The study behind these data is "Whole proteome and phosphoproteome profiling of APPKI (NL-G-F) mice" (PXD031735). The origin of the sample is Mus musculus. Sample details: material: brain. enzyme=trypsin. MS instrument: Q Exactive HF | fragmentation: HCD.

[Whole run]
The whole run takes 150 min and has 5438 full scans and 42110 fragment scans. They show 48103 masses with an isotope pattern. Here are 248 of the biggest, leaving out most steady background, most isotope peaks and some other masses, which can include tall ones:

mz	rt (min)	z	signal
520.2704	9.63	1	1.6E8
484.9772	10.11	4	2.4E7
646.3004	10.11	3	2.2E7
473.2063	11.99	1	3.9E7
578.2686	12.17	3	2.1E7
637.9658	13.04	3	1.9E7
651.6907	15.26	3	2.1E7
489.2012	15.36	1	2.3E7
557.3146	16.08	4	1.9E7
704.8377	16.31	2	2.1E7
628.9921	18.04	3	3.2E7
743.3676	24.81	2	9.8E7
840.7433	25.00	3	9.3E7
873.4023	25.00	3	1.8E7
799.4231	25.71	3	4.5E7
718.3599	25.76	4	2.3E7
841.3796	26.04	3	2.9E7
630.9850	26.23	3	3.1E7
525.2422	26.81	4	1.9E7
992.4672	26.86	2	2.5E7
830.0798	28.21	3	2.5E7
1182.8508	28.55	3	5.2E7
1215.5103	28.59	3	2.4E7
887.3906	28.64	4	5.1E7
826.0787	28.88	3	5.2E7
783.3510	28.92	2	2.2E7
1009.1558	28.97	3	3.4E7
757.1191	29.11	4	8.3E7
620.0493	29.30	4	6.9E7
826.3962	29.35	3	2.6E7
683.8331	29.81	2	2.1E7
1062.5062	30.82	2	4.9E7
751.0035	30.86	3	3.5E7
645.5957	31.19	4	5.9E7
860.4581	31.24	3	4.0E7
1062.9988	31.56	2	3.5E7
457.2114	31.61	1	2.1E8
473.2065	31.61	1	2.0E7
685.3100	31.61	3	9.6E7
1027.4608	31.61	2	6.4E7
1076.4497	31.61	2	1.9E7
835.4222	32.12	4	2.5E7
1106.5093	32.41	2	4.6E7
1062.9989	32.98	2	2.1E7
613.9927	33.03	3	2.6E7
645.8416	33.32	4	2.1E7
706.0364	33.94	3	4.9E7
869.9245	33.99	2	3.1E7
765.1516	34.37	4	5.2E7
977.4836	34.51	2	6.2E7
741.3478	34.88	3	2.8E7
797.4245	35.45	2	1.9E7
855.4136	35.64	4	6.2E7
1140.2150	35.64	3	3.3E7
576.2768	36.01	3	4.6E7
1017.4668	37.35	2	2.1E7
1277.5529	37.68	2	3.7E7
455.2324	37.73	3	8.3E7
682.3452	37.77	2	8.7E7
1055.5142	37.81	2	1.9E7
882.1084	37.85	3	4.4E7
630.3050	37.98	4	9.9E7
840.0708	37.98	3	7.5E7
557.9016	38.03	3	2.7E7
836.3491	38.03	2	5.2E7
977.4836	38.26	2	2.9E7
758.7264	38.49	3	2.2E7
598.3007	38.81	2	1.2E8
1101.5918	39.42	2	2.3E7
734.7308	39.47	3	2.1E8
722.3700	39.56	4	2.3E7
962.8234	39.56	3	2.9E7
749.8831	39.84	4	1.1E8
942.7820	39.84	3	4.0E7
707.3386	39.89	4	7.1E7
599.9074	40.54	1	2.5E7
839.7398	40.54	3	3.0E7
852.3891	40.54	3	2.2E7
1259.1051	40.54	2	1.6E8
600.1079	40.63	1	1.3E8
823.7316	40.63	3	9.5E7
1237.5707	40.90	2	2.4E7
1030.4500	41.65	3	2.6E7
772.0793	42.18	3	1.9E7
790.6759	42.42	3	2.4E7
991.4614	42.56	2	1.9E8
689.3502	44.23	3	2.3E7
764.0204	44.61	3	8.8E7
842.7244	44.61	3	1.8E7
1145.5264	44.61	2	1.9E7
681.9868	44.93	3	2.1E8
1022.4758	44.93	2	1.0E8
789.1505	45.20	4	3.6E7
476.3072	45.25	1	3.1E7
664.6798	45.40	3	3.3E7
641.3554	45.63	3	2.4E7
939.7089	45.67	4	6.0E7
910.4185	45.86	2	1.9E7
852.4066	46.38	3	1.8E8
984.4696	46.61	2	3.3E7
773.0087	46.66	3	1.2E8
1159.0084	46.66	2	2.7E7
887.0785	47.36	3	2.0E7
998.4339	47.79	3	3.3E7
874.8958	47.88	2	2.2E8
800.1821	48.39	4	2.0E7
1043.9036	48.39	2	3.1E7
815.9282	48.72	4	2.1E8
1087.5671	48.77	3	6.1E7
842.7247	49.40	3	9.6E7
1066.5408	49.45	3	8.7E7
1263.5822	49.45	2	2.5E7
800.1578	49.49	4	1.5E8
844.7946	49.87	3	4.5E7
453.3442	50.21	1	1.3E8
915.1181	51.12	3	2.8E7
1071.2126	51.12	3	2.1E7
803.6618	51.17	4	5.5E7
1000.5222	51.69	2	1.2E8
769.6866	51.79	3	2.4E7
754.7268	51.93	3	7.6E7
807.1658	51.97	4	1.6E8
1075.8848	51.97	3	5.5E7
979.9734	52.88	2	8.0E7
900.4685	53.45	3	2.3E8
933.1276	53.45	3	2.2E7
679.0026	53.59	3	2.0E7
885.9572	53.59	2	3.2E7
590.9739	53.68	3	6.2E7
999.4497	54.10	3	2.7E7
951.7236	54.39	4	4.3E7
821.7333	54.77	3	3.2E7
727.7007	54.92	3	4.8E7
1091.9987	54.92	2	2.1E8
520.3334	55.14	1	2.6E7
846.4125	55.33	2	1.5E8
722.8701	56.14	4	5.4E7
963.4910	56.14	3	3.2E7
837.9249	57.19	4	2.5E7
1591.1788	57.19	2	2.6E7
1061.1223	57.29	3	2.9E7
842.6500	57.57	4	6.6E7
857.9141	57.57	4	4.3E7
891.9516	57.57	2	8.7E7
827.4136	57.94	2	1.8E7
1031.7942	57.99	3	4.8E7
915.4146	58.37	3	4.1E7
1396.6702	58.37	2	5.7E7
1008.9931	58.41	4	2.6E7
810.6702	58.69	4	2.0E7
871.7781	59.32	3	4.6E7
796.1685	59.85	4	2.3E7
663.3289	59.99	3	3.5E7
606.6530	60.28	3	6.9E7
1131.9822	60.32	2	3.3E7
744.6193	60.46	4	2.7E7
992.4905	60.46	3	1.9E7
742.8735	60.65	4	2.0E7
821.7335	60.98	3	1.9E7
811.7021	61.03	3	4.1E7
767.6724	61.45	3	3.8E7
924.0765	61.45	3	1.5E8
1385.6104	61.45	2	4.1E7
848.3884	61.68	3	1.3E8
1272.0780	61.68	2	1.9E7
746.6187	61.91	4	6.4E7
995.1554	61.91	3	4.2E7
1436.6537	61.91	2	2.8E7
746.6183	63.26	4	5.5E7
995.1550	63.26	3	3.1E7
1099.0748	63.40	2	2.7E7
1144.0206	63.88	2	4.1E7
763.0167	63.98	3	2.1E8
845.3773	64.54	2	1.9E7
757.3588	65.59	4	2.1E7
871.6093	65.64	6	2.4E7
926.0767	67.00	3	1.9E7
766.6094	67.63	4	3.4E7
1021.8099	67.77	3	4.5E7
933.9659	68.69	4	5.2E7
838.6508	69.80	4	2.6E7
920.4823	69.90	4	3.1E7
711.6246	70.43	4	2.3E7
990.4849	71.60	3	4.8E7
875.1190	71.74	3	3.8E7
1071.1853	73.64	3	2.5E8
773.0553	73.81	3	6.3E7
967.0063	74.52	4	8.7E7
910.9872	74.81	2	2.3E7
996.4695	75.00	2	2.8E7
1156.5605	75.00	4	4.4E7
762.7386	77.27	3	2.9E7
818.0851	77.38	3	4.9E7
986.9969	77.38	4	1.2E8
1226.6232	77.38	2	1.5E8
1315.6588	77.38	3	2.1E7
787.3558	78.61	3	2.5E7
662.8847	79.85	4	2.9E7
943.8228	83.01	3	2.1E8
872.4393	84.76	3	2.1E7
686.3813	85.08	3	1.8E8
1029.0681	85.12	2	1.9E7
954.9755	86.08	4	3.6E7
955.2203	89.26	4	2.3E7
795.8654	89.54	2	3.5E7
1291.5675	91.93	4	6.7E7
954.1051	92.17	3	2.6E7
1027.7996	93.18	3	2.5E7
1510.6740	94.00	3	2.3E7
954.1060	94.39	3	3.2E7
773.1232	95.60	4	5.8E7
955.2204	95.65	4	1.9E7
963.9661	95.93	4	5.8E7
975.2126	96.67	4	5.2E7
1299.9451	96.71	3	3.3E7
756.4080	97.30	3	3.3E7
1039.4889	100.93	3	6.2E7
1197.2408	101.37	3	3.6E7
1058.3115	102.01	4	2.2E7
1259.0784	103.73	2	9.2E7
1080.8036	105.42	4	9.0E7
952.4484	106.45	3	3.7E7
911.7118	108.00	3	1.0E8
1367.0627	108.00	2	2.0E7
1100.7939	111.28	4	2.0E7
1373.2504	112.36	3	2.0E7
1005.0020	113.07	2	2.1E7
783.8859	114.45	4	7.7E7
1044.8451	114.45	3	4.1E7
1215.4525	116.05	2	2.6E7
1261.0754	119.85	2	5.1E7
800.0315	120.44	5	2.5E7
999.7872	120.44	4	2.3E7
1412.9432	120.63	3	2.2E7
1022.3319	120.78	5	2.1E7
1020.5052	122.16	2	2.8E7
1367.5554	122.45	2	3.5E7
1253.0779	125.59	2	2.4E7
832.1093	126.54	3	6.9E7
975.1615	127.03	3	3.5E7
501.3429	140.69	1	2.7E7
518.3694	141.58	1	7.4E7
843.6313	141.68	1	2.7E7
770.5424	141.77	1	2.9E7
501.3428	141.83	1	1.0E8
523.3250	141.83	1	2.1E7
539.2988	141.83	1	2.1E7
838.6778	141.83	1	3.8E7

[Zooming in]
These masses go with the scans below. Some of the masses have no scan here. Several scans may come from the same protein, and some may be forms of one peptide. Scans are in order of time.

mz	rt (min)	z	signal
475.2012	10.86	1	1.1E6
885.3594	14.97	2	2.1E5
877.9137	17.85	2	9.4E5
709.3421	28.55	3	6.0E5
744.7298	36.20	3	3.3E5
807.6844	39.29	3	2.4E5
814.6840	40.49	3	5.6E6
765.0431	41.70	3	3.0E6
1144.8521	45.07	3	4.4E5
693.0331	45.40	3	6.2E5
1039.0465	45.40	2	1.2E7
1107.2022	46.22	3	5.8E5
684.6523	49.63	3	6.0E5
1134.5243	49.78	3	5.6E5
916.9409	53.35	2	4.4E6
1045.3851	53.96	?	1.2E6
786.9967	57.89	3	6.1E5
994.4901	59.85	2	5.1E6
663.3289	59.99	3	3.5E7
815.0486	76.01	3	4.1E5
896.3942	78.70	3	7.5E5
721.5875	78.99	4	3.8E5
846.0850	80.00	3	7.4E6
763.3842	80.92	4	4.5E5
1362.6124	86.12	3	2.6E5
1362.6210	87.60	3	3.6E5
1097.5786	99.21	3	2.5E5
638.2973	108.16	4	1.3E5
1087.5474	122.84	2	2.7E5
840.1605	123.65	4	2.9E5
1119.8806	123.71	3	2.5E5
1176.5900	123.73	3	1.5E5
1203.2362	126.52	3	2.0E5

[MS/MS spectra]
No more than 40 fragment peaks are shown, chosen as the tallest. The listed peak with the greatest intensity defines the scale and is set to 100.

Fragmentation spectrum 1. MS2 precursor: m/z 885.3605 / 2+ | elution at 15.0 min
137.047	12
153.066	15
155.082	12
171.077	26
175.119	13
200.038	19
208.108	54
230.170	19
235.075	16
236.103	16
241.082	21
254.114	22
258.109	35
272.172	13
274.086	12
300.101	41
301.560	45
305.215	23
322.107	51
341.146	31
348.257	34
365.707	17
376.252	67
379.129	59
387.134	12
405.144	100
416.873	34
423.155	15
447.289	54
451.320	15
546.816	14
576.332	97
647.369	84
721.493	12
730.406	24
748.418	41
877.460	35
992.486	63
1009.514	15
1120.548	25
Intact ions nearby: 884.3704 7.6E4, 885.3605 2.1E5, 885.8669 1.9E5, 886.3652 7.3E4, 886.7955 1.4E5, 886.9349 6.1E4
Peak identities: 376.252 b1 | 447.289 b2 | 576.332 b3 | 647.369 b4 | 748.418 b5 | 877.460 b6 | 992.486 b7 | 1120.548 b8 | 235.075 y2-H3PO4 | 322.107 y3-H3PO4 | 423.155 y4-H3PO4 | 730.406 b5-H2O | 348.257 a1 | 258.109 internal QE | 305.215 whole tag
Shortlist:
1. [TMTpro]-AAEATEDQETSM[Oxidation]S[Phospho] | toss-up
2. [TMTpro]-AAEATEDQETS[Phospho]M[Oxidation]S | long shot
3. [TMTpro]-AAEATEDQET[Phospho]SM[Oxidation]S | long shot
Protein: Caytaxin (Atcay, Q8BHE3)

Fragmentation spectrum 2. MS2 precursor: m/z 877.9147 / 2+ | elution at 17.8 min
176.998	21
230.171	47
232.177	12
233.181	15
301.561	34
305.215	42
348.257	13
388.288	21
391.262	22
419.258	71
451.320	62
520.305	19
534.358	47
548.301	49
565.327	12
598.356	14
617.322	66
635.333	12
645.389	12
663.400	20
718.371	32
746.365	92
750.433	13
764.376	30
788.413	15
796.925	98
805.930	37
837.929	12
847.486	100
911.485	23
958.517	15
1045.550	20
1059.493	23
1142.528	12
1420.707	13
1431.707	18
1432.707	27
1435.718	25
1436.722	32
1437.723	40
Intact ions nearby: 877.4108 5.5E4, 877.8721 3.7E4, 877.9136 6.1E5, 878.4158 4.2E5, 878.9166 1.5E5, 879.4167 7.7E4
Peak identities: 451.320 y1 | 598.356 y2 | 419.258 b1 | 548.301 b2 | 635.333 b3 | 764.376 b4 | 534.358 y2-CH4SO | 663.400 y3-CH4SO | 617.322 b3-H2O | 746.365 b4-H2O | 1059.493 b7-H3PO4 | 391.262 a1 | 520.305 a2 | 305.215 whole tag
Shortlist:
1. [TMTpro]-NESEPS[Phospho]EM[Oxidation]K[TMTpro] | likely
2. [TMTpro]-NES[Phospho]EPSEM[Oxidation]K[TMTpro] | long shot
Protein: Rho GTPase-activating protein 32 (Arhgap32, Q811P8)

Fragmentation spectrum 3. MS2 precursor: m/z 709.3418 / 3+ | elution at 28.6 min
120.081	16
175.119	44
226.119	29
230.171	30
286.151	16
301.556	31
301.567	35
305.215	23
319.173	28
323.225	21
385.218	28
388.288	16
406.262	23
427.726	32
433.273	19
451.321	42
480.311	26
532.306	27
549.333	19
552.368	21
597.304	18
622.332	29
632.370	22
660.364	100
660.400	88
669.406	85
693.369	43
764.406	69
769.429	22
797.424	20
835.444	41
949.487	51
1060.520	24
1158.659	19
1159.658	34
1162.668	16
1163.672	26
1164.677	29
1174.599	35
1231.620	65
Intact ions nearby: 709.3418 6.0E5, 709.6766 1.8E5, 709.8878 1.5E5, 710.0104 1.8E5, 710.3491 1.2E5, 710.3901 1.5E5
Peak identities: 175.119 y1 | 622.332 y5 | 693.369 y6 | 764.406 y7 | 835.444 y8 | 949.487 y9 | 1174.599 y11 | 1231.620 y12 | 406.262 b1 | 286.151 y2-NH3 | 1060.520 y10-NH3 | 532.306 b3-H3PO4 | 660.364 b4-H3PO4 | 797.424 b5-H3PO4 | 427.726 b6-H3PO4++ | 597.304 b9-H3PO4++ | 226.119 internal PQ | 120.081 Imm-F | 305.215 whole tag
Shortlist:
1. [TMTpro]-TGS[Phospho]QHGPQNAAAATFQR | very likely
Protein: Catenin delta-2 (Ctnnd2, O35927)

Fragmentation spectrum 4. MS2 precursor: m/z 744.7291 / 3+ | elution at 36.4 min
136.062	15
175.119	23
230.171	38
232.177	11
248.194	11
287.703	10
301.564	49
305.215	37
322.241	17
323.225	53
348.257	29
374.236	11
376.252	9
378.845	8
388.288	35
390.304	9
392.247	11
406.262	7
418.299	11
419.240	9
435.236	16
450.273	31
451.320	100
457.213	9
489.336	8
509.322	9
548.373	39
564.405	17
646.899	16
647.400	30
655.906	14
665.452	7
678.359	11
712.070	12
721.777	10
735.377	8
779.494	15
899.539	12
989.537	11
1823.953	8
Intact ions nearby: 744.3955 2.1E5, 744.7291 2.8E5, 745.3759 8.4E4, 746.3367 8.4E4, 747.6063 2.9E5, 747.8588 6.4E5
Peak identities: 451.320 y1 | 564.405 y2 | 665.452 y3 | 779.494 y4 | 418.299 b1 | 287.703 b2++ | 899.539 b5-H3PO4 | 450.273 b5-H3PO4++ | 390.304 a1 | 305.215 whole tag
Shortlist:
1. [TMTpro]-IRQQS[Phospho]PENDNTIK[TMTpro] via the M+1 peak | very likely
2. [TMTpro]-IRQQS[Phospho]PEN[Deamidated]DNTIK[TMTpro] | long shot
Protein: Protein unc-79 homolog (Unc79, Q0KK59)

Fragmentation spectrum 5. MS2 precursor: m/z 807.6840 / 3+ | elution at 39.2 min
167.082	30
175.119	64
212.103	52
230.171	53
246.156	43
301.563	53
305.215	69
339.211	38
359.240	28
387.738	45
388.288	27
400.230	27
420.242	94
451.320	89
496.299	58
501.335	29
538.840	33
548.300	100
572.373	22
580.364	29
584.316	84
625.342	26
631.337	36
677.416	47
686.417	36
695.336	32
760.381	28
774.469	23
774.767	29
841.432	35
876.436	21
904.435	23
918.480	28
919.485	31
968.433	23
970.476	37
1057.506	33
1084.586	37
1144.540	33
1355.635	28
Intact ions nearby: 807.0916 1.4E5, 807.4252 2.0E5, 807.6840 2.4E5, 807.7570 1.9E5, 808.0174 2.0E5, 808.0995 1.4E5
Peak identities: 175.119 y1 | 246.156 y2 | 359.240 y3 | 496.299 y4 | 625.342 y5 | 420.242 b1 | 548.300 b2 | 695.336 b3 | 968.433 b6 | 841.432 y7-H3PO4 | 970.476 y8-H3PO4 | 1057.506 y9-H3PO4 | 1144.540 y10-H3PO4 | 1355.635 y12-H3PO4 | 631.337 b3-CH4SO | 760.381 b4-CH4SO | 904.435 b6-CH4SO | 305.215 whole tag
Shortlist:
1. [TMTpro]-DQM[Oxidation]EGSPNSSES[Phospho]FEHIAR | very likely
Protein: Protein PRRC2C (Prrc2c, Q3TLH4)

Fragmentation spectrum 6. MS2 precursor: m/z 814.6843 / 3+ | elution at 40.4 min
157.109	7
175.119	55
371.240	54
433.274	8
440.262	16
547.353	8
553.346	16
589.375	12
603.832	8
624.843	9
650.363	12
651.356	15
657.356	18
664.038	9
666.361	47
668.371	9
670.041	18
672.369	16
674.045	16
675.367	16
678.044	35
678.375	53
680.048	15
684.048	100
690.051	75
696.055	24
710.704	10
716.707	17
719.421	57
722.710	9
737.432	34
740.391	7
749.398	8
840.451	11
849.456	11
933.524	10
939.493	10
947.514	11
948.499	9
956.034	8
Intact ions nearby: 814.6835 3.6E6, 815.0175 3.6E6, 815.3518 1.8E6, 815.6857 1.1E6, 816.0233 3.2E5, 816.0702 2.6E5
Peak identities: 175.119 y1 | 371.240 y3 | 433.274 b1 | 589.375 b2 | 157.109 y1-H2O | 440.262 y4-H3PO4 | 553.346 y5-H3PO4 | 737.432 y7-H3PO4
Shortlist:
1. [TMTpro]-QRPY[Phospho]S[Phospho]SSRT[Phospho]PSIS[Phospho]PVR | long shot
2. [TMTpro]-QRPYS[Phospho]SS[Phospho]RT[Phospho]PSIS[Phospho]PVR | long shot
3. [TMTpro]-QRPYS[Phospho]S[Phospho]SRT[Phospho]PSIS[Phospho]PVR | long shot
4. [TMTpro]-QRPY[Phospho]SS[Phospho]SRT[Phospho]PSIS[Phospho]PVR | long shot
Protein: Catenin delta-2 (Ctnnd2, O35927), if the peptide is right

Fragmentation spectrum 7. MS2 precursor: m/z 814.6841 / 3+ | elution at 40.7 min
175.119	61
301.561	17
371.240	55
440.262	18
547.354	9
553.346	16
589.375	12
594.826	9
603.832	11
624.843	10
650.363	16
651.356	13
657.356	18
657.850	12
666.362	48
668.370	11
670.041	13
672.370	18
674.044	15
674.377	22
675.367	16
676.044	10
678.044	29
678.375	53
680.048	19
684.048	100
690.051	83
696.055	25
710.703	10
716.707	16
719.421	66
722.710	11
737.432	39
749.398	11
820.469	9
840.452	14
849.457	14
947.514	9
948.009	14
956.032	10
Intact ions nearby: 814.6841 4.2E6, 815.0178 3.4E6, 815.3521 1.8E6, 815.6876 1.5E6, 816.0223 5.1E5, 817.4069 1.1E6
Peak identities: 175.119 y1 | 371.240 y3 | 589.375 b2 | 440.262 y4-H3PO4 | 553.346 y5-H3PO4 | 737.432 y7-H3PO4
Shortlist:
1. [TMTpro]-QRPY[Phospho]S[Phospho]SSRT[Phospho]PSIS[Phospho]PVR | long shot
2. [TMTpro]-QRPYS[Phospho]SS[Phospho]RT[Phospho]PSIS[Phospho]PVR | long shot
3. [TMTpro]-QRPYS[Phospho]S[Phospho]SRT[Phospho]PSIS[Phospho]PVR | long shot
4. [TMTpro]-QRPY[Phospho]SS[Phospho]SRT[Phospho]PSIS[Phospho]PVR | long shot
Protein: Catenin delta-2 (Ctnnd2, O35927), if the peptide is right

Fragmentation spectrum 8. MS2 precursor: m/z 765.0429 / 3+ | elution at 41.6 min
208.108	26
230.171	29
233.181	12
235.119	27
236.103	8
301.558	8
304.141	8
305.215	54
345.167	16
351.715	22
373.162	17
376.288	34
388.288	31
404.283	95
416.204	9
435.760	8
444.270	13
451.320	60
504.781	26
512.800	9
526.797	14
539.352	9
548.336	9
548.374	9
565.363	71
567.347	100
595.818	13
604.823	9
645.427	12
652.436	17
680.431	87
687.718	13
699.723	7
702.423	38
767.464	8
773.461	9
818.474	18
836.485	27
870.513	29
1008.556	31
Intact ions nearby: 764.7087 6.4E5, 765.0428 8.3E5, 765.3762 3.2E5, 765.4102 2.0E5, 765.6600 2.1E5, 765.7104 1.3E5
Peak identities: 451.320 y1 | 565.363 y2 | 702.423 y3 | 351.715 y3++ | 773.461 y4 | 870.513 y5 | 435.760 y5++ | 404.283 b1 | 567.347 b2 | 680.431 b3 | 767.464 b4 | 548.336 y2-NH3 | 836.485 b5-H3PO4 | 376.288 a1 | 539.352 a2 | 652.436 a3 | 235.119 internal PH | 305.215 whole tag
Shortlist:
1. [TMTpro]-VYISS[Phospho]PHSS[Phospho]PAHNK[TMTpro] via the M+1 peak | likely
2. [TMTpro]-VYISS[Phospho]PHS[Phospho]SPAHNK[TMTpro] via the M+1 peak | long shot
3. [TMTpro]-VYISSPHS[Phospho]S[Phospho]PAHNK[TMTpro] via the M+1 peak | long shot
Protein: WD repeat-containing protein 11 (Wdr11, Q8K1X1)

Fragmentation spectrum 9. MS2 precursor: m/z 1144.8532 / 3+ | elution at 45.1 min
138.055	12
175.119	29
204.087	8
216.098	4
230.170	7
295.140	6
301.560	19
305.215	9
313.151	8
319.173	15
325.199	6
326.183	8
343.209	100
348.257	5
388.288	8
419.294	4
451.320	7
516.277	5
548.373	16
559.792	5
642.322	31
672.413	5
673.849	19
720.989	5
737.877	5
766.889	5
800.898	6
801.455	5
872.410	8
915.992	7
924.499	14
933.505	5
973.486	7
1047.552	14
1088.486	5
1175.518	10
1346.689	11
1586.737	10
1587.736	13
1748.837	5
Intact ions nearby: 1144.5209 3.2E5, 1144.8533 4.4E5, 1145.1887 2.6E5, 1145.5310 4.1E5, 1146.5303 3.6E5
Peak identities: 175.119 y1 | 343.209 y3 | 642.322 y6 | 872.410 y8 | 1088.486 y10 | 1175.518 y11 | 1586.737 y15 | 325.199 y3-H2O | 326.183 y3-NH3 | 313.151 y6-NH3++ | 672.413 b4-H3PO4 | 801.455 b5-H3PO4 | 516.277 b7-H3PO4++ | 559.792 b8-H3PO4++ | 1346.689 b10-H3PO4 | 673.849 b10-H3PO4++ | 737.877 b11-H3PO4++ | 216.098 internal SQ | 305.215 whole tag | 1587.736 y15 M+1
Shortlist:
1. [TMTpro]-RAAS[Phospho]ETESLDQGSEPSQVSSETEPSDPAR via the M+1 peak | likely
2. [TMTpro]-RAASET[Phospho]ESLDQGSEPSQVSSETEPSDPAR via the M+1 peak | long shot
Protein: E3 ubiquitin-protein ligase HECW2 (Hecw2, Q6I6G8)

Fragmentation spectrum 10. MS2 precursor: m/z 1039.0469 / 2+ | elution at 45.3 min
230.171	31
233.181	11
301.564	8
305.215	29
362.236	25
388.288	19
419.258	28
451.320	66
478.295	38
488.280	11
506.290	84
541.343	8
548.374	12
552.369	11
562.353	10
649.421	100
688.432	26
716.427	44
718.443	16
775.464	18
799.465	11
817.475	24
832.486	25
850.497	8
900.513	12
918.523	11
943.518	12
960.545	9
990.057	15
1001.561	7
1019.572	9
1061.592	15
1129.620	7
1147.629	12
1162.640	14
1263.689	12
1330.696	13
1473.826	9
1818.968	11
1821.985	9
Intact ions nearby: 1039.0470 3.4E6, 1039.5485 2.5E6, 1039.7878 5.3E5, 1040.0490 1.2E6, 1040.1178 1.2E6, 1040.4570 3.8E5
Peak identities: 451.320 y1 | 552.369 y2 | 649.421 y3 | 362.236 b1 | 419.258 b2 | 506.290 b3 | 716.427 b5 | 817.475 b6 | 918.523 b7 | 1019.572 b8 | 1147.629 b9 | 718.443 y4-H3PO4 | 775.464 y5-H3PO4 | 832.486 y6-H3PO4 | 960.545 y7-H3PO4 | 1061.592 y8-H3PO4 | 1162.640 y9-H3PO4 | 1263.689 y10-H3PO4 | 1473.826 y12-H3PO4 | 488.280 b3-H2O | 799.465 b6-H2O | 900.513 b7-H2O | 1001.561 b8-H2O | 1129.620 b9-H2O | 1330.696 b12-H3PO4 | 478.295 a3 | 688.432 a5 | 990.057 precursor-H3PO4++ | 305.215 whole tag
Shortlist:
1. [TMTpro]-GGSPLTTTQGGS[Phospho]PTK[TMTpro] | near certain
Protein: Catenin delta-2 (Ctnnd2, O35927)

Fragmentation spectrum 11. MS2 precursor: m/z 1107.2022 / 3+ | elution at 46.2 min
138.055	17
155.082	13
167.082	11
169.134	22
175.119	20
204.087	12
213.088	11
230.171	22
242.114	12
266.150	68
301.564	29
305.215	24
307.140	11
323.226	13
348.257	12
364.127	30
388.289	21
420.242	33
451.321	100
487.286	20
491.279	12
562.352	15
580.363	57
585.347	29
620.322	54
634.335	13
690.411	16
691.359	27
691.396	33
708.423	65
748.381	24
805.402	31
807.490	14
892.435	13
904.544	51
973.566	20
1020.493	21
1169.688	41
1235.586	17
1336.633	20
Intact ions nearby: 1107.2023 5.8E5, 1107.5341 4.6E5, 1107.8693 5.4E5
Peak identities: 451.321 y1 | 580.363 y2 | 708.423 y3 | 807.490 y4 | 904.544 y5 | 634.335 y8++ | 420.242 b1 | 491.279 b2 | 620.322 b3 | 691.359 b4 | 748.381 b5 | 805.402 b6 | 892.435 b7 | 1020.493 b8 | 1235.586 b10 | 1336.633 b11 | 562.352 y2-H2O | 690.411 y3-H2O | 691.396 y3-NH3 | 973.566 y6-H3PO4 | 487.286 y6-H3PO4++ | 1169.688 y8-H3PO4 | 585.347 y8-H3PO4++ | 155.082 internal PG | 242.114 internal PGS | 364.127 internal PVS[Phospho] | 305.215 whole tag
Shortlist:
1. [TMTpro]-DAEAGGSQSQTPGSTASSEPVS[Phospho]PVQEK[TMTpro] | near certain
Protein: Rho GTPase-activating protein 32 (Arhgap32, Q811P8)

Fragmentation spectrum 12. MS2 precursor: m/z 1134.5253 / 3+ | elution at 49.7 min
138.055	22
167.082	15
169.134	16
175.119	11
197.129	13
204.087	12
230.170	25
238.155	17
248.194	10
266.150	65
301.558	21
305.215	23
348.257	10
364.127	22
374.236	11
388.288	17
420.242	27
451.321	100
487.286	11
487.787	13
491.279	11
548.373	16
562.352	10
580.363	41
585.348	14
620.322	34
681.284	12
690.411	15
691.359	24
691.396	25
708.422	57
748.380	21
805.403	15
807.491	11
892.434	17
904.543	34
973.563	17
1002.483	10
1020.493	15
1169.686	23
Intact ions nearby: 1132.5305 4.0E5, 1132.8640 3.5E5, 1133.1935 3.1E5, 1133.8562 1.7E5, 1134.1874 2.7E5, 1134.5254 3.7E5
Peak identities: 451.321 y1 | 580.363 y2 | 708.422 y3 | 807.491 y4 | 904.543 y5 | 420.242 b1 | 491.279 b2 | 620.322 b3 | 691.359 b4 | 748.380 b5 | 805.403 b6 | 892.434 b7 | 1020.493 b8 | 562.352 y2-H2O | 690.411 y3-H2O | 691.396 y3-NH3 | 973.563 y6-H3PO4 | 487.286 y6-H3PO4++ | 1169.686 y8-H3PO4 | 585.348 y8-H3PO4++ | 1002.483 b8-H2O | 169.134 internal PV-CO | 197.129 internal PV | 364.127 internal PVS[Phospho] | 305.215 whole tag | 487.787 y6-H3PO4++ M+1
Shortlist:
1. [TMTpro]-DAEAGGSQSQT[Phospho]PGSTASSEPVS[Phospho]PVQEK[TMTpro] via the M+2 peak | toss-up
2. [TMTpro]-DAEAGGSQS[Phospho]QTPGSTASSEPVS[Phospho]PVQEK[TMTpro] via the M+2 peak | long shot
3. [TMTpro]-DAEAGGSQSQTPGSTAS[Phospho]SEPVS[Phospho]PVQEK[TMTpro] via the M+2 peak | long shot
4. [TMTpro]-DAEAGGSQSQTPGS[Phospho]TASSEPVS[Phospho]PVQEK[TMTpro] via the M+2 peak | long shot
Protein: Rho GTPase-activating protein 32 (Arhgap32, Q811P8)

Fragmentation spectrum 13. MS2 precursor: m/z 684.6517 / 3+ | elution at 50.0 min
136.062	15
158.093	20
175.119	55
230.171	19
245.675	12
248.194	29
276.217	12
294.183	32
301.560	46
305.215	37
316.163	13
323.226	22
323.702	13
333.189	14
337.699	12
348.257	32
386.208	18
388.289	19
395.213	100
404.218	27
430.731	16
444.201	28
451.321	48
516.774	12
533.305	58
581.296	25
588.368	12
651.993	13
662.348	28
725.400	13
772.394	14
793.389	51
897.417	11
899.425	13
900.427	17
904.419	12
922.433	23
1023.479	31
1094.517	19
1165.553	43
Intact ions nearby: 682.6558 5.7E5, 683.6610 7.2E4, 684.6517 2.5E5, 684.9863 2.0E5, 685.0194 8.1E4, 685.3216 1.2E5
Peak identities: 175.119 y1 | 333.189 y3 | 533.305 y5 | 662.348 y6 | 793.389 y7 | 922.433 y8 | 1023.479 y9 | 1094.517 y10 | 1165.553 y11 | 444.201 b5++ | 158.093 y1-NH3 | 316.163 y3-NH3 | 904.419 y8-H2O | 294.183 b3-H3PO4++ | 337.699 b4-H3PO4++ | 395.213 b5-H3PO4++ | 430.731 b6-H3PO4++ | 516.774 b8-H3PO4++ | 581.296 b9-H3PO4++ | 651.993 precursor-H3PO4+++ | 305.215 whole tag
Shortlist:
1. [TMTpro]-RGS[Phospho]SDAATEMESLSAR | very likely
2. [TMTpro]-RGSS[Phospho]DAATEMESLSAR | long shot
Protein: Protein unc-80 homolog (Unc80, Q8BLN6)

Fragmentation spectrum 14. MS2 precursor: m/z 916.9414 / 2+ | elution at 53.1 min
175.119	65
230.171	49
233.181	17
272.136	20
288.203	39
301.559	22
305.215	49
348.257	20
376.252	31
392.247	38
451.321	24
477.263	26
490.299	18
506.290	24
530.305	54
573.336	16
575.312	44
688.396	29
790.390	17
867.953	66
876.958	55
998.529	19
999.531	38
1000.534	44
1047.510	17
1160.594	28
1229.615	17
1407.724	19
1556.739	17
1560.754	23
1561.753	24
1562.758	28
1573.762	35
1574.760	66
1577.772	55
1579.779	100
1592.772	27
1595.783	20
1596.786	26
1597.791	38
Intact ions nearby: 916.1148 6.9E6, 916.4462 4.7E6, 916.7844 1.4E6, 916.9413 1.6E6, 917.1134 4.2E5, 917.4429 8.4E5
Peak identities: 175.119 y1 | 530.305 y4 | 790.390 y6 | 392.247 b1 | 506.290 b2 | 272.136 y2-NH3 | 575.312 b3-H3PO4 | 688.396 b4-H3PO4 | 305.215 whole tag
Shortlist:
1. [TMTpro]-SNS[Phospho]IQQMEQLNR via the M+1 peak | very likely
Protein: E3 ubiquitin-protein ligase HECW2 (Hecw2, Q6I6G8)

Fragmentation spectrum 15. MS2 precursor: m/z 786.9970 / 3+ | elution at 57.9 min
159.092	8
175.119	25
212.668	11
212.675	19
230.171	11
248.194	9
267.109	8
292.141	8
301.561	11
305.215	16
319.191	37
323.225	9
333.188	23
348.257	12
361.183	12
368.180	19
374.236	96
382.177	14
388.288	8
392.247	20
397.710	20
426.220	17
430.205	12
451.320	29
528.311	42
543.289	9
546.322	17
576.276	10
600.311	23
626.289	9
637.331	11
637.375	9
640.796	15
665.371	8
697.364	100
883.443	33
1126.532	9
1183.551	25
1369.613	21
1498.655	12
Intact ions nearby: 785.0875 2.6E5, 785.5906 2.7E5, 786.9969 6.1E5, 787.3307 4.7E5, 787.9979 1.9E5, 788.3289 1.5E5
Peak identities: 175.119 y1 | 361.183 y3 | 626.289 b3 | 382.177 b4++ | 430.205 y4-H3PO4 | 543.289 y5-H3PO4 | 600.311 y6-H3PO4 | 697.364 y7-H3PO4 | 883.443 y8-H3PO4 | 1126.532 y11-H3PO4 | 1183.551 y12-H3PO4 | 1369.613 y14-H3PO4 | 1498.655 y15-H3PO4 | 528.311 b3-H3PO4 | 665.371 b4-H3PO4 | 333.188 b4-H3PO4++ | 397.710 b5-H3PO4++ | 426.220 b6-H3PO4++ | 576.276 b10-H3PO4++ | 640.796 b11-H3PO4++ | 267.109 internal HE | 292.141 internal PGH | 159.092 Imm-W | 305.215 whole tag
Shortlist:
1. [TMTpro]-S[Phospho]PGHEGEGGGEWPGIS[Phospho]GER | near certain
Protein: non-specific serine/threonine protein kinase (Lmtk3, A0A3B2WCD2)

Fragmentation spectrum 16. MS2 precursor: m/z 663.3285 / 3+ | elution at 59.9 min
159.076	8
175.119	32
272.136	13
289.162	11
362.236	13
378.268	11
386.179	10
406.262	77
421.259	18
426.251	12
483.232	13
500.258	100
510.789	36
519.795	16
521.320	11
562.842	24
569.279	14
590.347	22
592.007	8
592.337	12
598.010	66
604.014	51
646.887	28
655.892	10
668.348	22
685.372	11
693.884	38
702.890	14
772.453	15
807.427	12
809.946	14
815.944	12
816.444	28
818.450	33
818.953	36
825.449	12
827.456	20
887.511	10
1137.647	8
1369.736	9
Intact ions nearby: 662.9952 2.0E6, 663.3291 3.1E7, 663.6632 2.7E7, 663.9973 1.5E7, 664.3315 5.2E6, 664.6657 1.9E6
Peak identities: 175.119 y1 | 289.162 y2 | 500.258 y4 | 406.262 b1 | 590.347 b3 | 272.136 y2-NH3 | 386.179 y3-NH3 | 483.232 y4-NH3 | 569.279 y5-H3PO4 | 668.348 y6-H3PO4 | 510.789 y9-H3PO4++ | 772.453 b5-H3PO4 | 562.842 b8-H3PO4++ | 378.268 a1
Shortlist:
1. [TMTpro]-TPSIS[Phospho]PVRVS[Phospho]PNNR | near certain
Protein: Catenin delta-2 (Ctnnd2, O35927)

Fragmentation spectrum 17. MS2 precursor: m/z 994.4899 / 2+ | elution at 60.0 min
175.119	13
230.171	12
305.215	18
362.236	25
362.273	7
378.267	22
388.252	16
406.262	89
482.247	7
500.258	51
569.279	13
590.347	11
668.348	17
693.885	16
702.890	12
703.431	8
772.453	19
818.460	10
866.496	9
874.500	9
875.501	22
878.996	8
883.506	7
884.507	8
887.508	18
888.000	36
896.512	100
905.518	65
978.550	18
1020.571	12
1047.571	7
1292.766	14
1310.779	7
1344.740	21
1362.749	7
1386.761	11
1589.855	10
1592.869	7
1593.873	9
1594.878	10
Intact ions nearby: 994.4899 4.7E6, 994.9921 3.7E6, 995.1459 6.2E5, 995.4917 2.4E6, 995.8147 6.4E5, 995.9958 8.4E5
The same neutral mass as scan 16, in a different charge state and at about the same time. The peaks in common include scan 16's b1, b3, y1 and y4.
Peak identities: 175.119 y1 | 500.258 y4 | 406.262 b1 | 590.347 b3 | 703.431 b4 | 482.247 y4-H2O | 569.279 y5-H3PO4 | 668.348 y6-H3PO4 | 1020.571 y9-H3PO4 | 772.453 b5-H3PO4 | 378.267 a1 | 305.215 whole tag
Shortlist:
1. [TMTpro]-TPSIS[Phospho]PVRVS[Phospho]PNNR | near certain
Protein: Catenin delta-2 (Ctnnd2, O35927)

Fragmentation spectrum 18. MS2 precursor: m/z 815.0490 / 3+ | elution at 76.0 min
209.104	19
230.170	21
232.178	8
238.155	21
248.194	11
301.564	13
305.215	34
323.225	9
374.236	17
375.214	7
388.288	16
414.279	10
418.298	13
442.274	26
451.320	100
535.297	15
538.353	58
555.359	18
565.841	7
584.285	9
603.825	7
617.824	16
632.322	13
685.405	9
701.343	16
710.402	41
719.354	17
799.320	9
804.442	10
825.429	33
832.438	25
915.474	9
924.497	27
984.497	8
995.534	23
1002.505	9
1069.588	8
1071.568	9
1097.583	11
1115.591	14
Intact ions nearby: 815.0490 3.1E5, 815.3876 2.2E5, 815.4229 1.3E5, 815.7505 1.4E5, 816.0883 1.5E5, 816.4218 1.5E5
Peak identities: 451.320 y1 | 538.353 y2 | 710.402 y4 | 825.429 y5 | 924.497 y6 | 995.534 y7 | 632.322 b3-H3PO4 | 719.354 b4-H3PO4 | 799.320 b4-H2O | 832.438 b5-H3PO4 | 209.104 internal HA | 305.215 whole tag
Shortlist:
1. [TMTpro]-S[Phospho]EESLTS[Phospho]LHAVDGDSK[TMTpro] | likely
2. [TMTpro]-S[Phospho]EESLT[Phospho]SLHAVDGDSK[TMTpro] | long shot
Protein: Rho GTPase-activating protein 32 (Arhgap32, Q811P8)

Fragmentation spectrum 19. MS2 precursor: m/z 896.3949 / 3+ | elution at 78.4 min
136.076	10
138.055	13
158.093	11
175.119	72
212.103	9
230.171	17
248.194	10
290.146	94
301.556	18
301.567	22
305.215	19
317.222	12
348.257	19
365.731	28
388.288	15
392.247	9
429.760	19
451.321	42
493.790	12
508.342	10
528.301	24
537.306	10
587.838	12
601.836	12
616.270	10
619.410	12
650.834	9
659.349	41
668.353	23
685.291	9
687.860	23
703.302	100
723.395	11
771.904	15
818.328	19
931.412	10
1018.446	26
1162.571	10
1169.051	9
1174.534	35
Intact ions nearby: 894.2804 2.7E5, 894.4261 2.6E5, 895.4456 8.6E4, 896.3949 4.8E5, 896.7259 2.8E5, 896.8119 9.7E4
Peak identities: 175.119 y1 | 290.146 y2 | 616.270 y6 | 703.302 y7 | 818.328 y8 | 931.412 y9 | 1018.446 y10 | 1174.534 y12 | 158.093 y1-NH3 | 685.291 y7-H2O | 365.731 b4-H3PO4++ | 429.760 b5-H3PO4++ | 493.790 b6-H3PO4++ | 212.103 internal GGP | 305.215 whole tag
Shortlist:
1. [TMTpro]-RTVS[Phospho]QQS[Phospho]FDGVSLDSGGPDDR | toss-up
2. [TMTpro]-RT[Phospho]VSQQS[Phospho]FDGVSLDSGGPDDR | long shot
3. [TMTpro]-RTVS[Phospho]QQSFDGVS[Phospho]LDSGGPDDR | long shot
Protein: MKIAA4127 protein (Bltp3a, Q570Z6)

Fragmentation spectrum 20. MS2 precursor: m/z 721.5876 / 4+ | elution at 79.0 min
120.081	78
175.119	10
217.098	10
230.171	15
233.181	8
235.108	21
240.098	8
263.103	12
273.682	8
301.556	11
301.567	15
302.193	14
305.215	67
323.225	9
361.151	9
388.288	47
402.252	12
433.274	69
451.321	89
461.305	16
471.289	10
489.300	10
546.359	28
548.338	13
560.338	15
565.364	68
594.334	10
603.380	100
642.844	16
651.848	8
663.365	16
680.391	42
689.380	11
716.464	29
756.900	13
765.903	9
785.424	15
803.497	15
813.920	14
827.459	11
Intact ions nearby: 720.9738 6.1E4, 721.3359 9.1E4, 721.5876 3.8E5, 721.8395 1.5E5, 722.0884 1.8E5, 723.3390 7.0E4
Peak identities: 451.321 y1 | 565.364 y2 | 680.391 y3 | 827.459 y4 | 433.274 b1 | 546.359 b2 | 603.380 b3 | 716.464 b4 | 803.497 b5 | 548.338 y2-NH3 | 663.365 y3-NH3 | 235.108 internal DF-CO | 263.103 internal DF | 120.081 Imm-F | 305.215 whole tag
Shortlist:
1. [TMTpro]-QLGLSSS[Phospho]HHS[Phospho]LDNTDFDNK[TMTpro] | long shot
2. [TMTpro]-QLGLSS[Phospho]SHHS[Phospho]LDNTDFDNK[TMTpro] | long shot
3. [TMTpro]-QLGLSS[Phospho]S[Phospho]HHSLDNTDFDNK[TMTpro] | long shot
4. [TMTpro]-QLGLSSSHHS[Phospho]LDNT[Phospho]DFDNK[TMTpro] | long shot
Protein: Protein unc-79 homolog (Unc79, Q0KK59), if the peptide is right

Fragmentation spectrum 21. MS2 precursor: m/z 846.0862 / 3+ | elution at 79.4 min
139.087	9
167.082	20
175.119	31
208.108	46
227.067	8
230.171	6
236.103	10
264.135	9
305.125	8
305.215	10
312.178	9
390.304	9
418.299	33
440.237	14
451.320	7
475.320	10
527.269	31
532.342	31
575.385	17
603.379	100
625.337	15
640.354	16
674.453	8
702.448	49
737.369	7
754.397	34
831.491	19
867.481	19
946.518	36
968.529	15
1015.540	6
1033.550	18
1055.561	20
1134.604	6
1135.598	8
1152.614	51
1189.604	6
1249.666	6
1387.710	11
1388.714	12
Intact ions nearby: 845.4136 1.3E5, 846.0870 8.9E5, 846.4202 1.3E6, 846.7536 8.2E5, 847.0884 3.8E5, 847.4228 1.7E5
Peak identities: 175.119 y1 | 312.178 y2 | 440.237 y4 | 527.269 y5 | 640.354 y6 | 754.397 y7 | 867.481 y8 | 968.529 y9 | 1055.561 y10 | 1152.614 y11 | 1249.666 y12 | 625.337 y12++ | 418.299 b1 | 475.320 b2 | 532.342 b3 | 603.379 b4 | 702.448 b5 | 831.491 b6 | 946.518 b7 | 1033.550 b8 | 737.369 y7-NH3 | 1134.604 y11-H2O | 1015.540 b8-H2O | 1189.604 b10-H3PO4 | 390.304 a1 | 575.385 a4 | 674.453 a5 | 305.215 whole tag | 1135.598 y11-H2O M+1
Shortlist:
1. [TMTpro]-LGGAVEDSSS[Phospho]PPSTLNLSGAHR | very likely
Protein: Caytaxin (Atcay, Q8BHE3)

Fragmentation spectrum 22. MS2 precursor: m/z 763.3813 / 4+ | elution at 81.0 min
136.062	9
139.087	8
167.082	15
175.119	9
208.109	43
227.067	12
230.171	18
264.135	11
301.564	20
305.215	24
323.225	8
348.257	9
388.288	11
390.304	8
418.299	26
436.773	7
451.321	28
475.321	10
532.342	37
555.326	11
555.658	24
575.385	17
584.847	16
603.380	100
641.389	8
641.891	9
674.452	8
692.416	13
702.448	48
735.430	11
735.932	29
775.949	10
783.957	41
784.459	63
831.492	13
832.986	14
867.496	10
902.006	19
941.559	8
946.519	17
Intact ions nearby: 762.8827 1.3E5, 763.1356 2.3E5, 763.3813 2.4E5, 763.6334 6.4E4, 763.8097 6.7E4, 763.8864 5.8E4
Peak identities: 451.321 y1 | 436.773 y5++ | 418.299 b1 | 475.321 b2 | 532.342 b3 | 603.380 b4 | 702.448 b5 | 831.492 b6 | 946.519 b7 | 941.559 y6-H3PO4 | 584.847 y8-H3PO4++ | 641.389 y9-H3PO4++ | 735.430 y11-H3PO4++ | 783.957 y12-H3PO4++ | 390.304 a1 | 575.385 a4 | 674.452 a5 | 305.215 whole tag | 641.891 y9-H3PO4++ M+1 | 735.932 y11-H3PO4++ M+1 | 784.459 y12-H3PO4++ M+1
Shortlist:
1. [TMTpro]-LGGAVEDSSS[Phospho]PPSTLNLS[Phospho]GAHRK[TMTpro] via the M+2 peak | likely
2. [TMTpro]-LGGAVEDSS[Phospho]SPPSTLNLS[Phospho]GAHRK[TMTpro] via the M+2 peak | long shot
3. [TMTpro]-LGGAVEDS[Phospho]SSPPSTLNLS[Phospho]GAHRK[TMTpro] via the M+2 peak | long shot
Protein: Caytaxin (Atcay, Q8BHE3)

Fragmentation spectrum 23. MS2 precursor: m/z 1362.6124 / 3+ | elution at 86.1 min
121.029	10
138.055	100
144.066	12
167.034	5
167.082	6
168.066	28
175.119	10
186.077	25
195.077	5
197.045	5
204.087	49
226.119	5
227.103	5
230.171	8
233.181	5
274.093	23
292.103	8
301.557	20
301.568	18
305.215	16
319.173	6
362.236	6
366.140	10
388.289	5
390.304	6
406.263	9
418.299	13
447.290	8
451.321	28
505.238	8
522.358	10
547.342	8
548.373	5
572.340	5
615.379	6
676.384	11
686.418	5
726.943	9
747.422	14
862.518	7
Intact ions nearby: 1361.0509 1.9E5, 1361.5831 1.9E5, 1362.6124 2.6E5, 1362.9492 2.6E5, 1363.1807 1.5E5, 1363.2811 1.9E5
Peak identities: 175.119 y1 | 319.173 y3 | 505.238 y5 | 418.299 b1 | 547.342 b2 | 676.384 b3 | 747.422 b4 | 390.304 a1 | 305.215 whole tag
Shortlist:
1. [TMTpro]-IEEAPEAAPQPSQARPSS[Phospho]PISLS[Phospho]AEEENAEGEGSR via the M+1 peak | long shot
2. [TMTpro]-IEEAPEAAPQPSQARPSS[Phospho]PIS[Phospho]LSAEEENAEGEGSR via the M+1 peak | long shot
3. [TMTpro]-IEEAPEAAPQPSQARPS[Phospho]S[Phospho]PISLSAEEENAEGEGSR via the M+1 peak | long shot
4. [TMTpro]-IEEAPEAAPQPS[Phospho]QARPSS[Phospho]PISLSAEEENAEGEGSR via the M+1 peak | long shot
Protein: SWI/SNF-related matrix-associated actin-dependent regulator of chromatin subfamily A containing DEAD/H box 1 (Smarcad1, Q04692), if the peptide is right

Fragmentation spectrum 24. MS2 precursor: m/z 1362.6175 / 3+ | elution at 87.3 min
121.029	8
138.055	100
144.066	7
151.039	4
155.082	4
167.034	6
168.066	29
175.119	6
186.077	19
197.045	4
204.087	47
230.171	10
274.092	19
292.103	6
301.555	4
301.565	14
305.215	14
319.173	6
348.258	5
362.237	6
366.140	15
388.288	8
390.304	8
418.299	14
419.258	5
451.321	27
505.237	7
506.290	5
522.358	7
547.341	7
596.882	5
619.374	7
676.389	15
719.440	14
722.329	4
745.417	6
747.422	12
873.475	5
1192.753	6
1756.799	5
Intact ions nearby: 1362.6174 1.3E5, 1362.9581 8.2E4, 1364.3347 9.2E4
Peak identities: 175.119 y1 | 319.173 y3 | 505.237 y5 | 418.299 b1 | 547.341 b2 | 676.389 b3 | 747.422 b4 | 1756.799 y17-H3PO4 | 390.304 a1 | 305.215 whole tag
Shortlist:
1. [TMTpro]-IEEAPEAAPQPSQARPSS[Phospho]PISLS[Phospho]AEEENAEGEGSR via the M+1 peak | long shot
2. [TMTpro]-IEEAPEAAPQPSQARPSS[Phospho]PIS[Phospho]LSAEEENAEGEGSR via the M+1 peak | long shot
Protein: SWI/SNF-related matrix-associated actin-dependent regulator of chromatin subfamily A containing DEAD/H box 1 (Smarcad1, Q04692), if the peptide is right

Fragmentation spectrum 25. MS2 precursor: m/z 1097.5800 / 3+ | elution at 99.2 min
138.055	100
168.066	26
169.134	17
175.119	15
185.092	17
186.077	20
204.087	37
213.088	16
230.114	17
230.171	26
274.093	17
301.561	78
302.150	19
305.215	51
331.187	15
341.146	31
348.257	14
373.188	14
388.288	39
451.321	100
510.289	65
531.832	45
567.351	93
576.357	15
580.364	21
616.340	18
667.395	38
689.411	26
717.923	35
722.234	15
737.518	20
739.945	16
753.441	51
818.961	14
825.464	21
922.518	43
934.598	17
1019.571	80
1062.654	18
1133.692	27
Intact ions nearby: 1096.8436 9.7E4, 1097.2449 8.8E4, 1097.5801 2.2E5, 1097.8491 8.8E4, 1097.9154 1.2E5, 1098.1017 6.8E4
Peak identities: 451.321 y1 | 580.364 y2 | 667.395 y3 | 825.464 y5 | 922.518 y6 | 1019.571 y7 | 510.289 y7++ | 737.518 b1 | 616.340 b6++ | 934.598 b3-H3PO4 | 1062.654 b5-H3PO4 | 531.832 b5-H3PO4++ | 1133.692 b6-H3PO4 | 567.351 b6-H3PO4++ | 689.411 b8-H3PO4++ | 717.923 b9-H3PO4++ | 753.441 b10-H3PO4++ | 818.961 b11-H3PO4++ | 185.092 internal PS | 213.088 internal PD | 302.150 internal PFG | 341.146 internal PDQ | 373.188 internal APFG | 305.215 whole tag
Shortlist:
1. [TMTpro]-K[TMTpro]QS[Phospho]GAAPFGAMPVPDQPPSASEK[TMTpro] via the M+1 peak | near certain
Protein: Catenin delta-2 (Ctnnd2, O35927)

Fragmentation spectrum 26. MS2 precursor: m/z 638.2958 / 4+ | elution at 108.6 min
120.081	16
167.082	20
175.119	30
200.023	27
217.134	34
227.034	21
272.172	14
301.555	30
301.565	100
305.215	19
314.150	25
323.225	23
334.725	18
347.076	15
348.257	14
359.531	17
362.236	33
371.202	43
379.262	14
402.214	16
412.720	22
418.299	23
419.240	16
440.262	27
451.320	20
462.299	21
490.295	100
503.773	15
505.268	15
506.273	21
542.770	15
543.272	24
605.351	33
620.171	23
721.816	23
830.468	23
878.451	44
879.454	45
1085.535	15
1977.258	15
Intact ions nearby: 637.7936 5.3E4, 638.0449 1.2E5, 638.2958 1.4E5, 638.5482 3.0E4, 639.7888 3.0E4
Peak identities: 175.119 y1 | 419.240 y3 | 506.273 y4 | 878.451 y7 | 362.236 b1 | 490.295 b2 | 371.202 b4++ | 402.214 y3-NH3 | 542.770 y9-H3PO4++ | 412.720 b5-H3PO4++ | 462.299 a2 | 120.081 Imm-F | 305.215 whole tag | 543.272 y9-H3PO4++ M+1 | 879.454 y7 M+1
Shortlist:
1. [TMTpro]-GQHNT[Phospho]LSPFHS[Phospho]PFQSPFR via the M+2 peak | toss-up
2. [TMTpro]-GQHNTLS[Phospho]PFHS[Phospho]PFQSPFR via the M+2 peak | long shot
Protein: Protein unc-79 homolog (Unc79, Q0KK59)

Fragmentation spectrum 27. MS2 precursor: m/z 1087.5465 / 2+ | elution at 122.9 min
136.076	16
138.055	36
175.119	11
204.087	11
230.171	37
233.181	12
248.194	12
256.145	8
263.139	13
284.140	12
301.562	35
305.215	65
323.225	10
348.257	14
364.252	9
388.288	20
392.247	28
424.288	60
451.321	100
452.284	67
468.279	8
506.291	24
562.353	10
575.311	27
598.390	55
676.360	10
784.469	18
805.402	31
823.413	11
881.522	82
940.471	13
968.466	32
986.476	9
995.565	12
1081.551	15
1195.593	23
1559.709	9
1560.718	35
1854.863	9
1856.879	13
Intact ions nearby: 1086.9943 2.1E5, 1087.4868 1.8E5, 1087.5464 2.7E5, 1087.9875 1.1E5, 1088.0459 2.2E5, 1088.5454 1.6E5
Peak identities: 451.321 y1 | 598.390 y2 | 784.469 y3 | 881.522 y4 | 995.565 y5 | 392.247 b1 | 506.291 b2 | 575.311 b3-H3PO4 | 676.360 b4-H3PO4 | 805.402 b5-H3PO4 | 968.466 b6-H3PO4 | 1081.551 b7-H3PO4 | 1195.593 b8-H3PO4 | 364.252 a1 | 256.145 internal PW-CO | 284.140 internal PW | 136.076 Imm-Y | 305.215 whole tag
Shortlist:
1. [TMTpro]-SNS[Phospho]TEYLNPWFK[TMTpro] | likely
2. [TMTpro]-SNST[Phospho]EYLNPWFK[TMTpro] | long shot
Protein: Isoform 8 of Disintegrin and metalloproteinase domain-containing protein 22 (Adam22, Q9R1V6-10) (or a close relative)

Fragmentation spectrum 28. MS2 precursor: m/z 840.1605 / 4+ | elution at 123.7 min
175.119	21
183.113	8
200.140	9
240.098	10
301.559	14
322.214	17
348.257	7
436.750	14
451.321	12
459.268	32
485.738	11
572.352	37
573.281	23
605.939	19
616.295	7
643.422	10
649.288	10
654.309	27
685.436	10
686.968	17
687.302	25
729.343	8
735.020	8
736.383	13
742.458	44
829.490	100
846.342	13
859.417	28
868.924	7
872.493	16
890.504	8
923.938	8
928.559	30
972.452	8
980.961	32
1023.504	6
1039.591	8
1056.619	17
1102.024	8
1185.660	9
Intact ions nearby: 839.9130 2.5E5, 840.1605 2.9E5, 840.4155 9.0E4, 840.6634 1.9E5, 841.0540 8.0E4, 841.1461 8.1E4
Peak identities: 175.119 y1 | 459.268 y4 | 572.352 y5 | 685.436 y6 | 742.458 y7 | 829.490 y8 | 928.559 y9 | 1056.619 y10 | 1185.660 y11 | 485.738 b5++ | 605.939 b12+++ | 686.968 b14+++ | 1039.591 y10-NH3 | 643.422 b3-H3PO4 | 322.214 b3-H3PO4++ | 872.493 b5-H3PO4 | 436.750 b5-H3PO4++ | 1023.504 b6-H2O | 736.383 b10-H3PO4++ | 859.417 b12-H3PO4++ | 923.938 b13-H3PO4++ | 980.961 b14-H3PO4++ | 1102.024 b16-H3PO4++ | 687.302 b14+++ M+1
Shortlist:
1. [TMTpro]-RVT[Phospho]NDARENEMDENLEQVSGIIGNLR via the M+1 peak | near certain
Protein: Synaptosomal-associated protein 25 (Snap25, P60879)

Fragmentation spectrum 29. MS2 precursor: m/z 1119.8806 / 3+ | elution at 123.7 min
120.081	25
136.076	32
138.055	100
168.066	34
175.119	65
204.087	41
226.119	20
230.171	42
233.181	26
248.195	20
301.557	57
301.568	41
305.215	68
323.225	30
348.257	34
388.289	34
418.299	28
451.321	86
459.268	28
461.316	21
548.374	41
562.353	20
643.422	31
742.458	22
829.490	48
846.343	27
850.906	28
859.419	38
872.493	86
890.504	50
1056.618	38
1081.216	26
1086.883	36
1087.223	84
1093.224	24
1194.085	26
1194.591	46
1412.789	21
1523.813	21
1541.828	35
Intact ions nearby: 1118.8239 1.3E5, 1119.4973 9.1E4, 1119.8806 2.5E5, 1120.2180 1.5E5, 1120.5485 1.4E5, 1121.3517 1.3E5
Peak identities: 175.119 y1 | 459.268 y4 | 742.458 y7 | 829.490 y8 | 1056.618 y10 | 1412.789 y13 | 1541.828 y14 | 1194.085 y21++ | 461.316 b1 | 1523.813 y14-H2O | 643.422 b3-H3PO4 | 872.493 b5-H3PO4 | 859.419 b12-H3PO4++ | 1086.883 precursor-H3PO4+++ | 305.215 whole tag | 1087.223 precursor-H3PO4+++ M+1 | 1194.591 y21++ M+1
Shortlist:
1. [TMTpro]-RVT[Phospho]NDARENEMDENLEQVSGIIGNLR via the M+1 peak | very likely
Protein: Synaptosomal-associated protein 25 (Snap25, P60879)

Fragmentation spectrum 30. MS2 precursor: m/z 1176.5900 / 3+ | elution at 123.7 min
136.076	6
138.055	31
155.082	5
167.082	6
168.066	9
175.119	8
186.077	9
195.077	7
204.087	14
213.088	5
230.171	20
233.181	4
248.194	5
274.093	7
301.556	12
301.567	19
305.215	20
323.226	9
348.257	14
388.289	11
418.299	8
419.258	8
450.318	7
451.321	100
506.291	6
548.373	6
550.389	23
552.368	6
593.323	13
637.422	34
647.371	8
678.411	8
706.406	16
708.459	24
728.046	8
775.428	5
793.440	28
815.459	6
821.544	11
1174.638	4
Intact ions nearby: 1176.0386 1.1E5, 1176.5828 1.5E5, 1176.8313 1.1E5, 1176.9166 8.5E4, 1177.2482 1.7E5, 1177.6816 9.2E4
Peak identities: 451.321 y1 | 550.389 y2 | 637.422 y3 | 708.459 y4 | 821.544 y5 | 419.258 b1 | 506.291 b2 | 593.323 b3 | 706.406 b4 | 793.440 b5 | 1174.638 b9 | 775.428 b5-H2O | 678.411 a4 | 155.082 internal PG | 305.215 whole tag
Shortlist:
1. [TMTpro]-NSSLSPGLNTS[Phospho]NGDGSETETTSAILASVK[TMTpro] via the M+2 peak | long shot
2. [TMTpro]-NSSLSPGLNTSNGDGSETETTS[Phospho]AILASVK[TMTpro] via the M+2 peak | long shot
3. [TMTpro]-NSSLSPGLNTSNGDGS[Phospho]ETETTSAILASVK[TMTpro] via the M+2 peak | long shot
4. [TMTpro]-NSSLSPGLNTSNGDGSETET[Phospho]TSAILASVK[TMTpro] via the M+2 peak | long shot
Protein: Catenin delta-2 (Ctnnd2, O35927), if the peptide is right

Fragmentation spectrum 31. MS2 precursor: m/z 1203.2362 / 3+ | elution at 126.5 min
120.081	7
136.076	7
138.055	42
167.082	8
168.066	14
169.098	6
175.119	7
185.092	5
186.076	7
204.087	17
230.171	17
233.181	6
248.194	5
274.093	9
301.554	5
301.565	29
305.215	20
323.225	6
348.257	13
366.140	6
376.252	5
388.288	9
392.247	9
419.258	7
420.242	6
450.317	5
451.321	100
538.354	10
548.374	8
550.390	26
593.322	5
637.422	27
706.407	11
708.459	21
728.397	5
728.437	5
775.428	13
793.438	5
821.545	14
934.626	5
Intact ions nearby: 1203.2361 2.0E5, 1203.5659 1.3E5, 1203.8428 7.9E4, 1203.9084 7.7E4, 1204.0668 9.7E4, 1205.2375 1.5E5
Peak identities: 451.321 y1 | 550.390 y2 | 637.422 y3 | 708.459 y4 | 821.545 y5 | 934.626 y6 | 419.258 b1 | 593.322 b3 | 706.407 b4 | 793.438 b5 | 775.428 b5-H2O | 167.082 internal SP-H2O | 185.092 internal SP | 305.215 whole tag
Shortlist:
1. [TMTpro]-NSSLSPGLNT[Phospho]S[Phospho]N[Deamidated]GDGSETETTSAILASVK[TMTpro] via the M+1 peak | toss-up
2. [TMTpro]-NSSLSPGLN[Deamidated]T[Phospho]S[Phospho]NGDGSETETTSAILASVK[TMTpro] via the M+1 peak | long shot
Protein: Catenin delta-2 (Ctnnd2, O35927), if the peptide is right

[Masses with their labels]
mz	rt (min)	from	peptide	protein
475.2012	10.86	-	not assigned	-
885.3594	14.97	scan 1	[TMTpro]-AAEATEDQETSM[Oxidation]S[Phospho] (site uncertain)	Atcay
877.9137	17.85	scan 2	[TMTpro]-NESEPS[Phospho]EM[Oxidation]K[TMTpro] (site uncertain)	Arhgap32
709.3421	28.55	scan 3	[TMTpro]-TGS[Phospho]QHGPQNAAAATFQR	Ctnnd2
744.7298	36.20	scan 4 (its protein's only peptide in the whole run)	[TMTpro]-IRQQS[Phospho]PENDNTIK[TMTpro] via the M+1 peak	Unc79 (rests on one peptide)
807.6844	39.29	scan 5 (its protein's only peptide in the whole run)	[TMTpro]-DQM[Oxidation]EGSPNSSES[Phospho]FEHIAR	Prrc2c (rests on one peptide)
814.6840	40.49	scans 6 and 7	[TMTpro]-QRPY[Phospho]S[Phospho]SSRT[Phospho]PSIS[Phospho]PVR (only a guess)	Ctnnd2, if the peptide is right
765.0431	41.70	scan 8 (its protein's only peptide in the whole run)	[TMTpro]-VYISS[Phospho]PHSS[Phospho]PAHNK[TMTpro] via the M+1 peak (site uncertain)	Wdr11 (rests on one peptide)
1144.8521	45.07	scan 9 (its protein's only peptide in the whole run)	[TMTpro]-RAAS[Phospho]ETESLDQGSEPSQVSSETEPSDPAR via the M+1 peak (site uncertain)	Hecw2 (rests on one peptide)
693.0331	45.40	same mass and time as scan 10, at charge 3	[TMTpro]-GGSPLTTTQGGS[Phospho]PTK[TMTpro]	Ctnnd2
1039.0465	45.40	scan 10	[TMTpro]-GGSPLTTTQGGS[Phospho]PTK[TMTpro]	Ctnnd2
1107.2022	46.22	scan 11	[TMTpro]-DAEAGGSQSQTPGSTASSEPVS[Phospho]PVQEK[TMTpro]	Arhgap32
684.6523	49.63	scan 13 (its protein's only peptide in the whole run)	[TMTpro]-RGS[Phospho]SDAATEMESLSAR (site uncertain)	Unc80 (rests on one peptide)
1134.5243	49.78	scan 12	[TMTpro]-DAEAGGSQSQT[Phospho]PGSTASSEPVS[Phospho]PVQEK[TMTpro] via the M+2 peak (site uncertain)	Arhgap32
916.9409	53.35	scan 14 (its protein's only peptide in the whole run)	[TMTpro]-SNS[Phospho]IQQMEQLNR via the M+1 peak	Hecw2 (rests on one peptide)
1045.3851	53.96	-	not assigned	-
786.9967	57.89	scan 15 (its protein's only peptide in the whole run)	[TMTpro]-S[Phospho]PGHEGEGGGEWPGIS[Phospho]GER	Lmtk3 (rests on one peptide)
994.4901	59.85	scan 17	[TMTpro]-TPSIS[Phospho]PVRVS[Phospho]PNNR	Ctnnd2
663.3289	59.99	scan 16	[TMTpro]-TPSIS[Phospho]PVRVS[Phospho]PNNR	Ctnnd2
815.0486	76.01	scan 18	[TMTpro]-S[Phospho]EESLTS[Phospho]LHAVDGDSK[TMTpro] (site uncertain)	Arhgap32
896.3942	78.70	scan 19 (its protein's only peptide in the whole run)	[TMTpro]-RTVS[Phospho]QQS[Phospho]FDGVSLDSGGPDDR (site uncertain)	Bltp3a (rests on one peptide)
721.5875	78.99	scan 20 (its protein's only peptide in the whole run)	[TMTpro]-QLGLSSS[Phospho]HHS[Phospho]LDNTDFDNK[TMTpro] (only a guess)	Unc79, if the peptide is right (rests on one peptide)
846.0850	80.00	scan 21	[TMTpro]-LGGAVEDSSS[Phospho]PPSTLNLSGAHR	Atcay
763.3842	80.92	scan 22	[TMTpro]-LGGAVEDSSS[Phospho]PPSTLNLS[Phospho]GAHRK[TMTpro] via the M+2 peak (site uncertain)	Atcay
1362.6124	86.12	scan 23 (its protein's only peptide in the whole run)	[TMTpro]-IEEAPEAAPQPSQARPSS[Phospho]PISLS[Phospho]AEEENAEGEGSR via the M+1 peak (only a guess)	Smarcad1, if the peptide is right (rests on one peptide)
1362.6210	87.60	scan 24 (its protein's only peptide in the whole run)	[TMTpro]-IEEAPEAAPQPSQARPSS[Phospho]PISLS[Phospho]AEEENAEGEGSR via the M+1 peak (only a guess)	Smarcad1, if the peptide is right (rests on one peptide)
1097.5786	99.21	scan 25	[TMTpro]-K[TMTpro]QS[Phospho]GAAPFGAMPVPDQPPSASEK[TMTpro] via the M+1 peak	Ctnnd2
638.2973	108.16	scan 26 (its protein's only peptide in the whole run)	[TMTpro]-GQHNT[Phospho]LSPFHS[Phospho]PFQSPFR via the M+2 peak (site uncertain)	Unc79 (rests on one peptide)
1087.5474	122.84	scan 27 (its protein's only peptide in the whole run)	[TMTpro]-SNS[Phospho]TEYLNPWFK[TMTpro] (site uncertain)	Adam22 (or a close relative) (rests on one peptide)
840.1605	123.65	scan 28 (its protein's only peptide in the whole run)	[TMTpro]-RVT[Phospho]NDARENEMDENLEQVSGIIGNLR via the M+1 peak	Snap25 (rests on one peptide)
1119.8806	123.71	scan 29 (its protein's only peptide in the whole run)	[TMTpro]-RVT[Phospho]NDARENEMDENLEQVSGIIGNLR via the M+1 peak	Snap25 (rests on one peptide)
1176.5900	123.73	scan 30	[TMTpro]-NSSLSPGLNTS[Phospho]NGDGSETETTSAILASVK[TMTpro] via the M+2 peak (only a guess)	Ctnnd2, if the peptide is right
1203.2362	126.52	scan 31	[TMTpro]-NSSLSPGLNT[Phospho]S[Phospho]N[Deamidated]GDGSETETTSAILASVK[TMTpro] via the M+1 peak (only a guess)	Ctnnd2, if the peptide is right

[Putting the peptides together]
- Scans 1, 21 and 22: 3 peptides of Caytaxin (Atcay, Q8BHE3). These scans cover residues 37-59 and 360-372 of its 372 residues.
- Scans 2, 11, 12 and 18: 3 peptides of Rho GTPase-activating protein 32 (Arhgap32, Q811P8). These scans cover residues 680-688, 706-721 and 835-861 of its 2089 residues.
- Scans 3, 10, 16, 17 and 25: 4 peptides of Catenin delta-2 (Ctnnd2, O35927). These scans cover residues 5-27, 262-276, 469-485 and 1078-1091 of its 1247 residues. Scans 6, 7, 30 and 31 may belong here too.
- Scans 4 and 26: 2 peptides of Protein unc-79 homolog (Unc79, Q0KK59). These scans cover residues 748-765 and 1251-1263 of its 2596 residues. Scan 20 may belong here too.
- Scans 9 and 14: 2 peptides of E3 ubiquitin-protein ligase HECW2 (Hecw2, Q6I6G8). These scans cover residues 593-621 and 856-867 of its 1578 residues.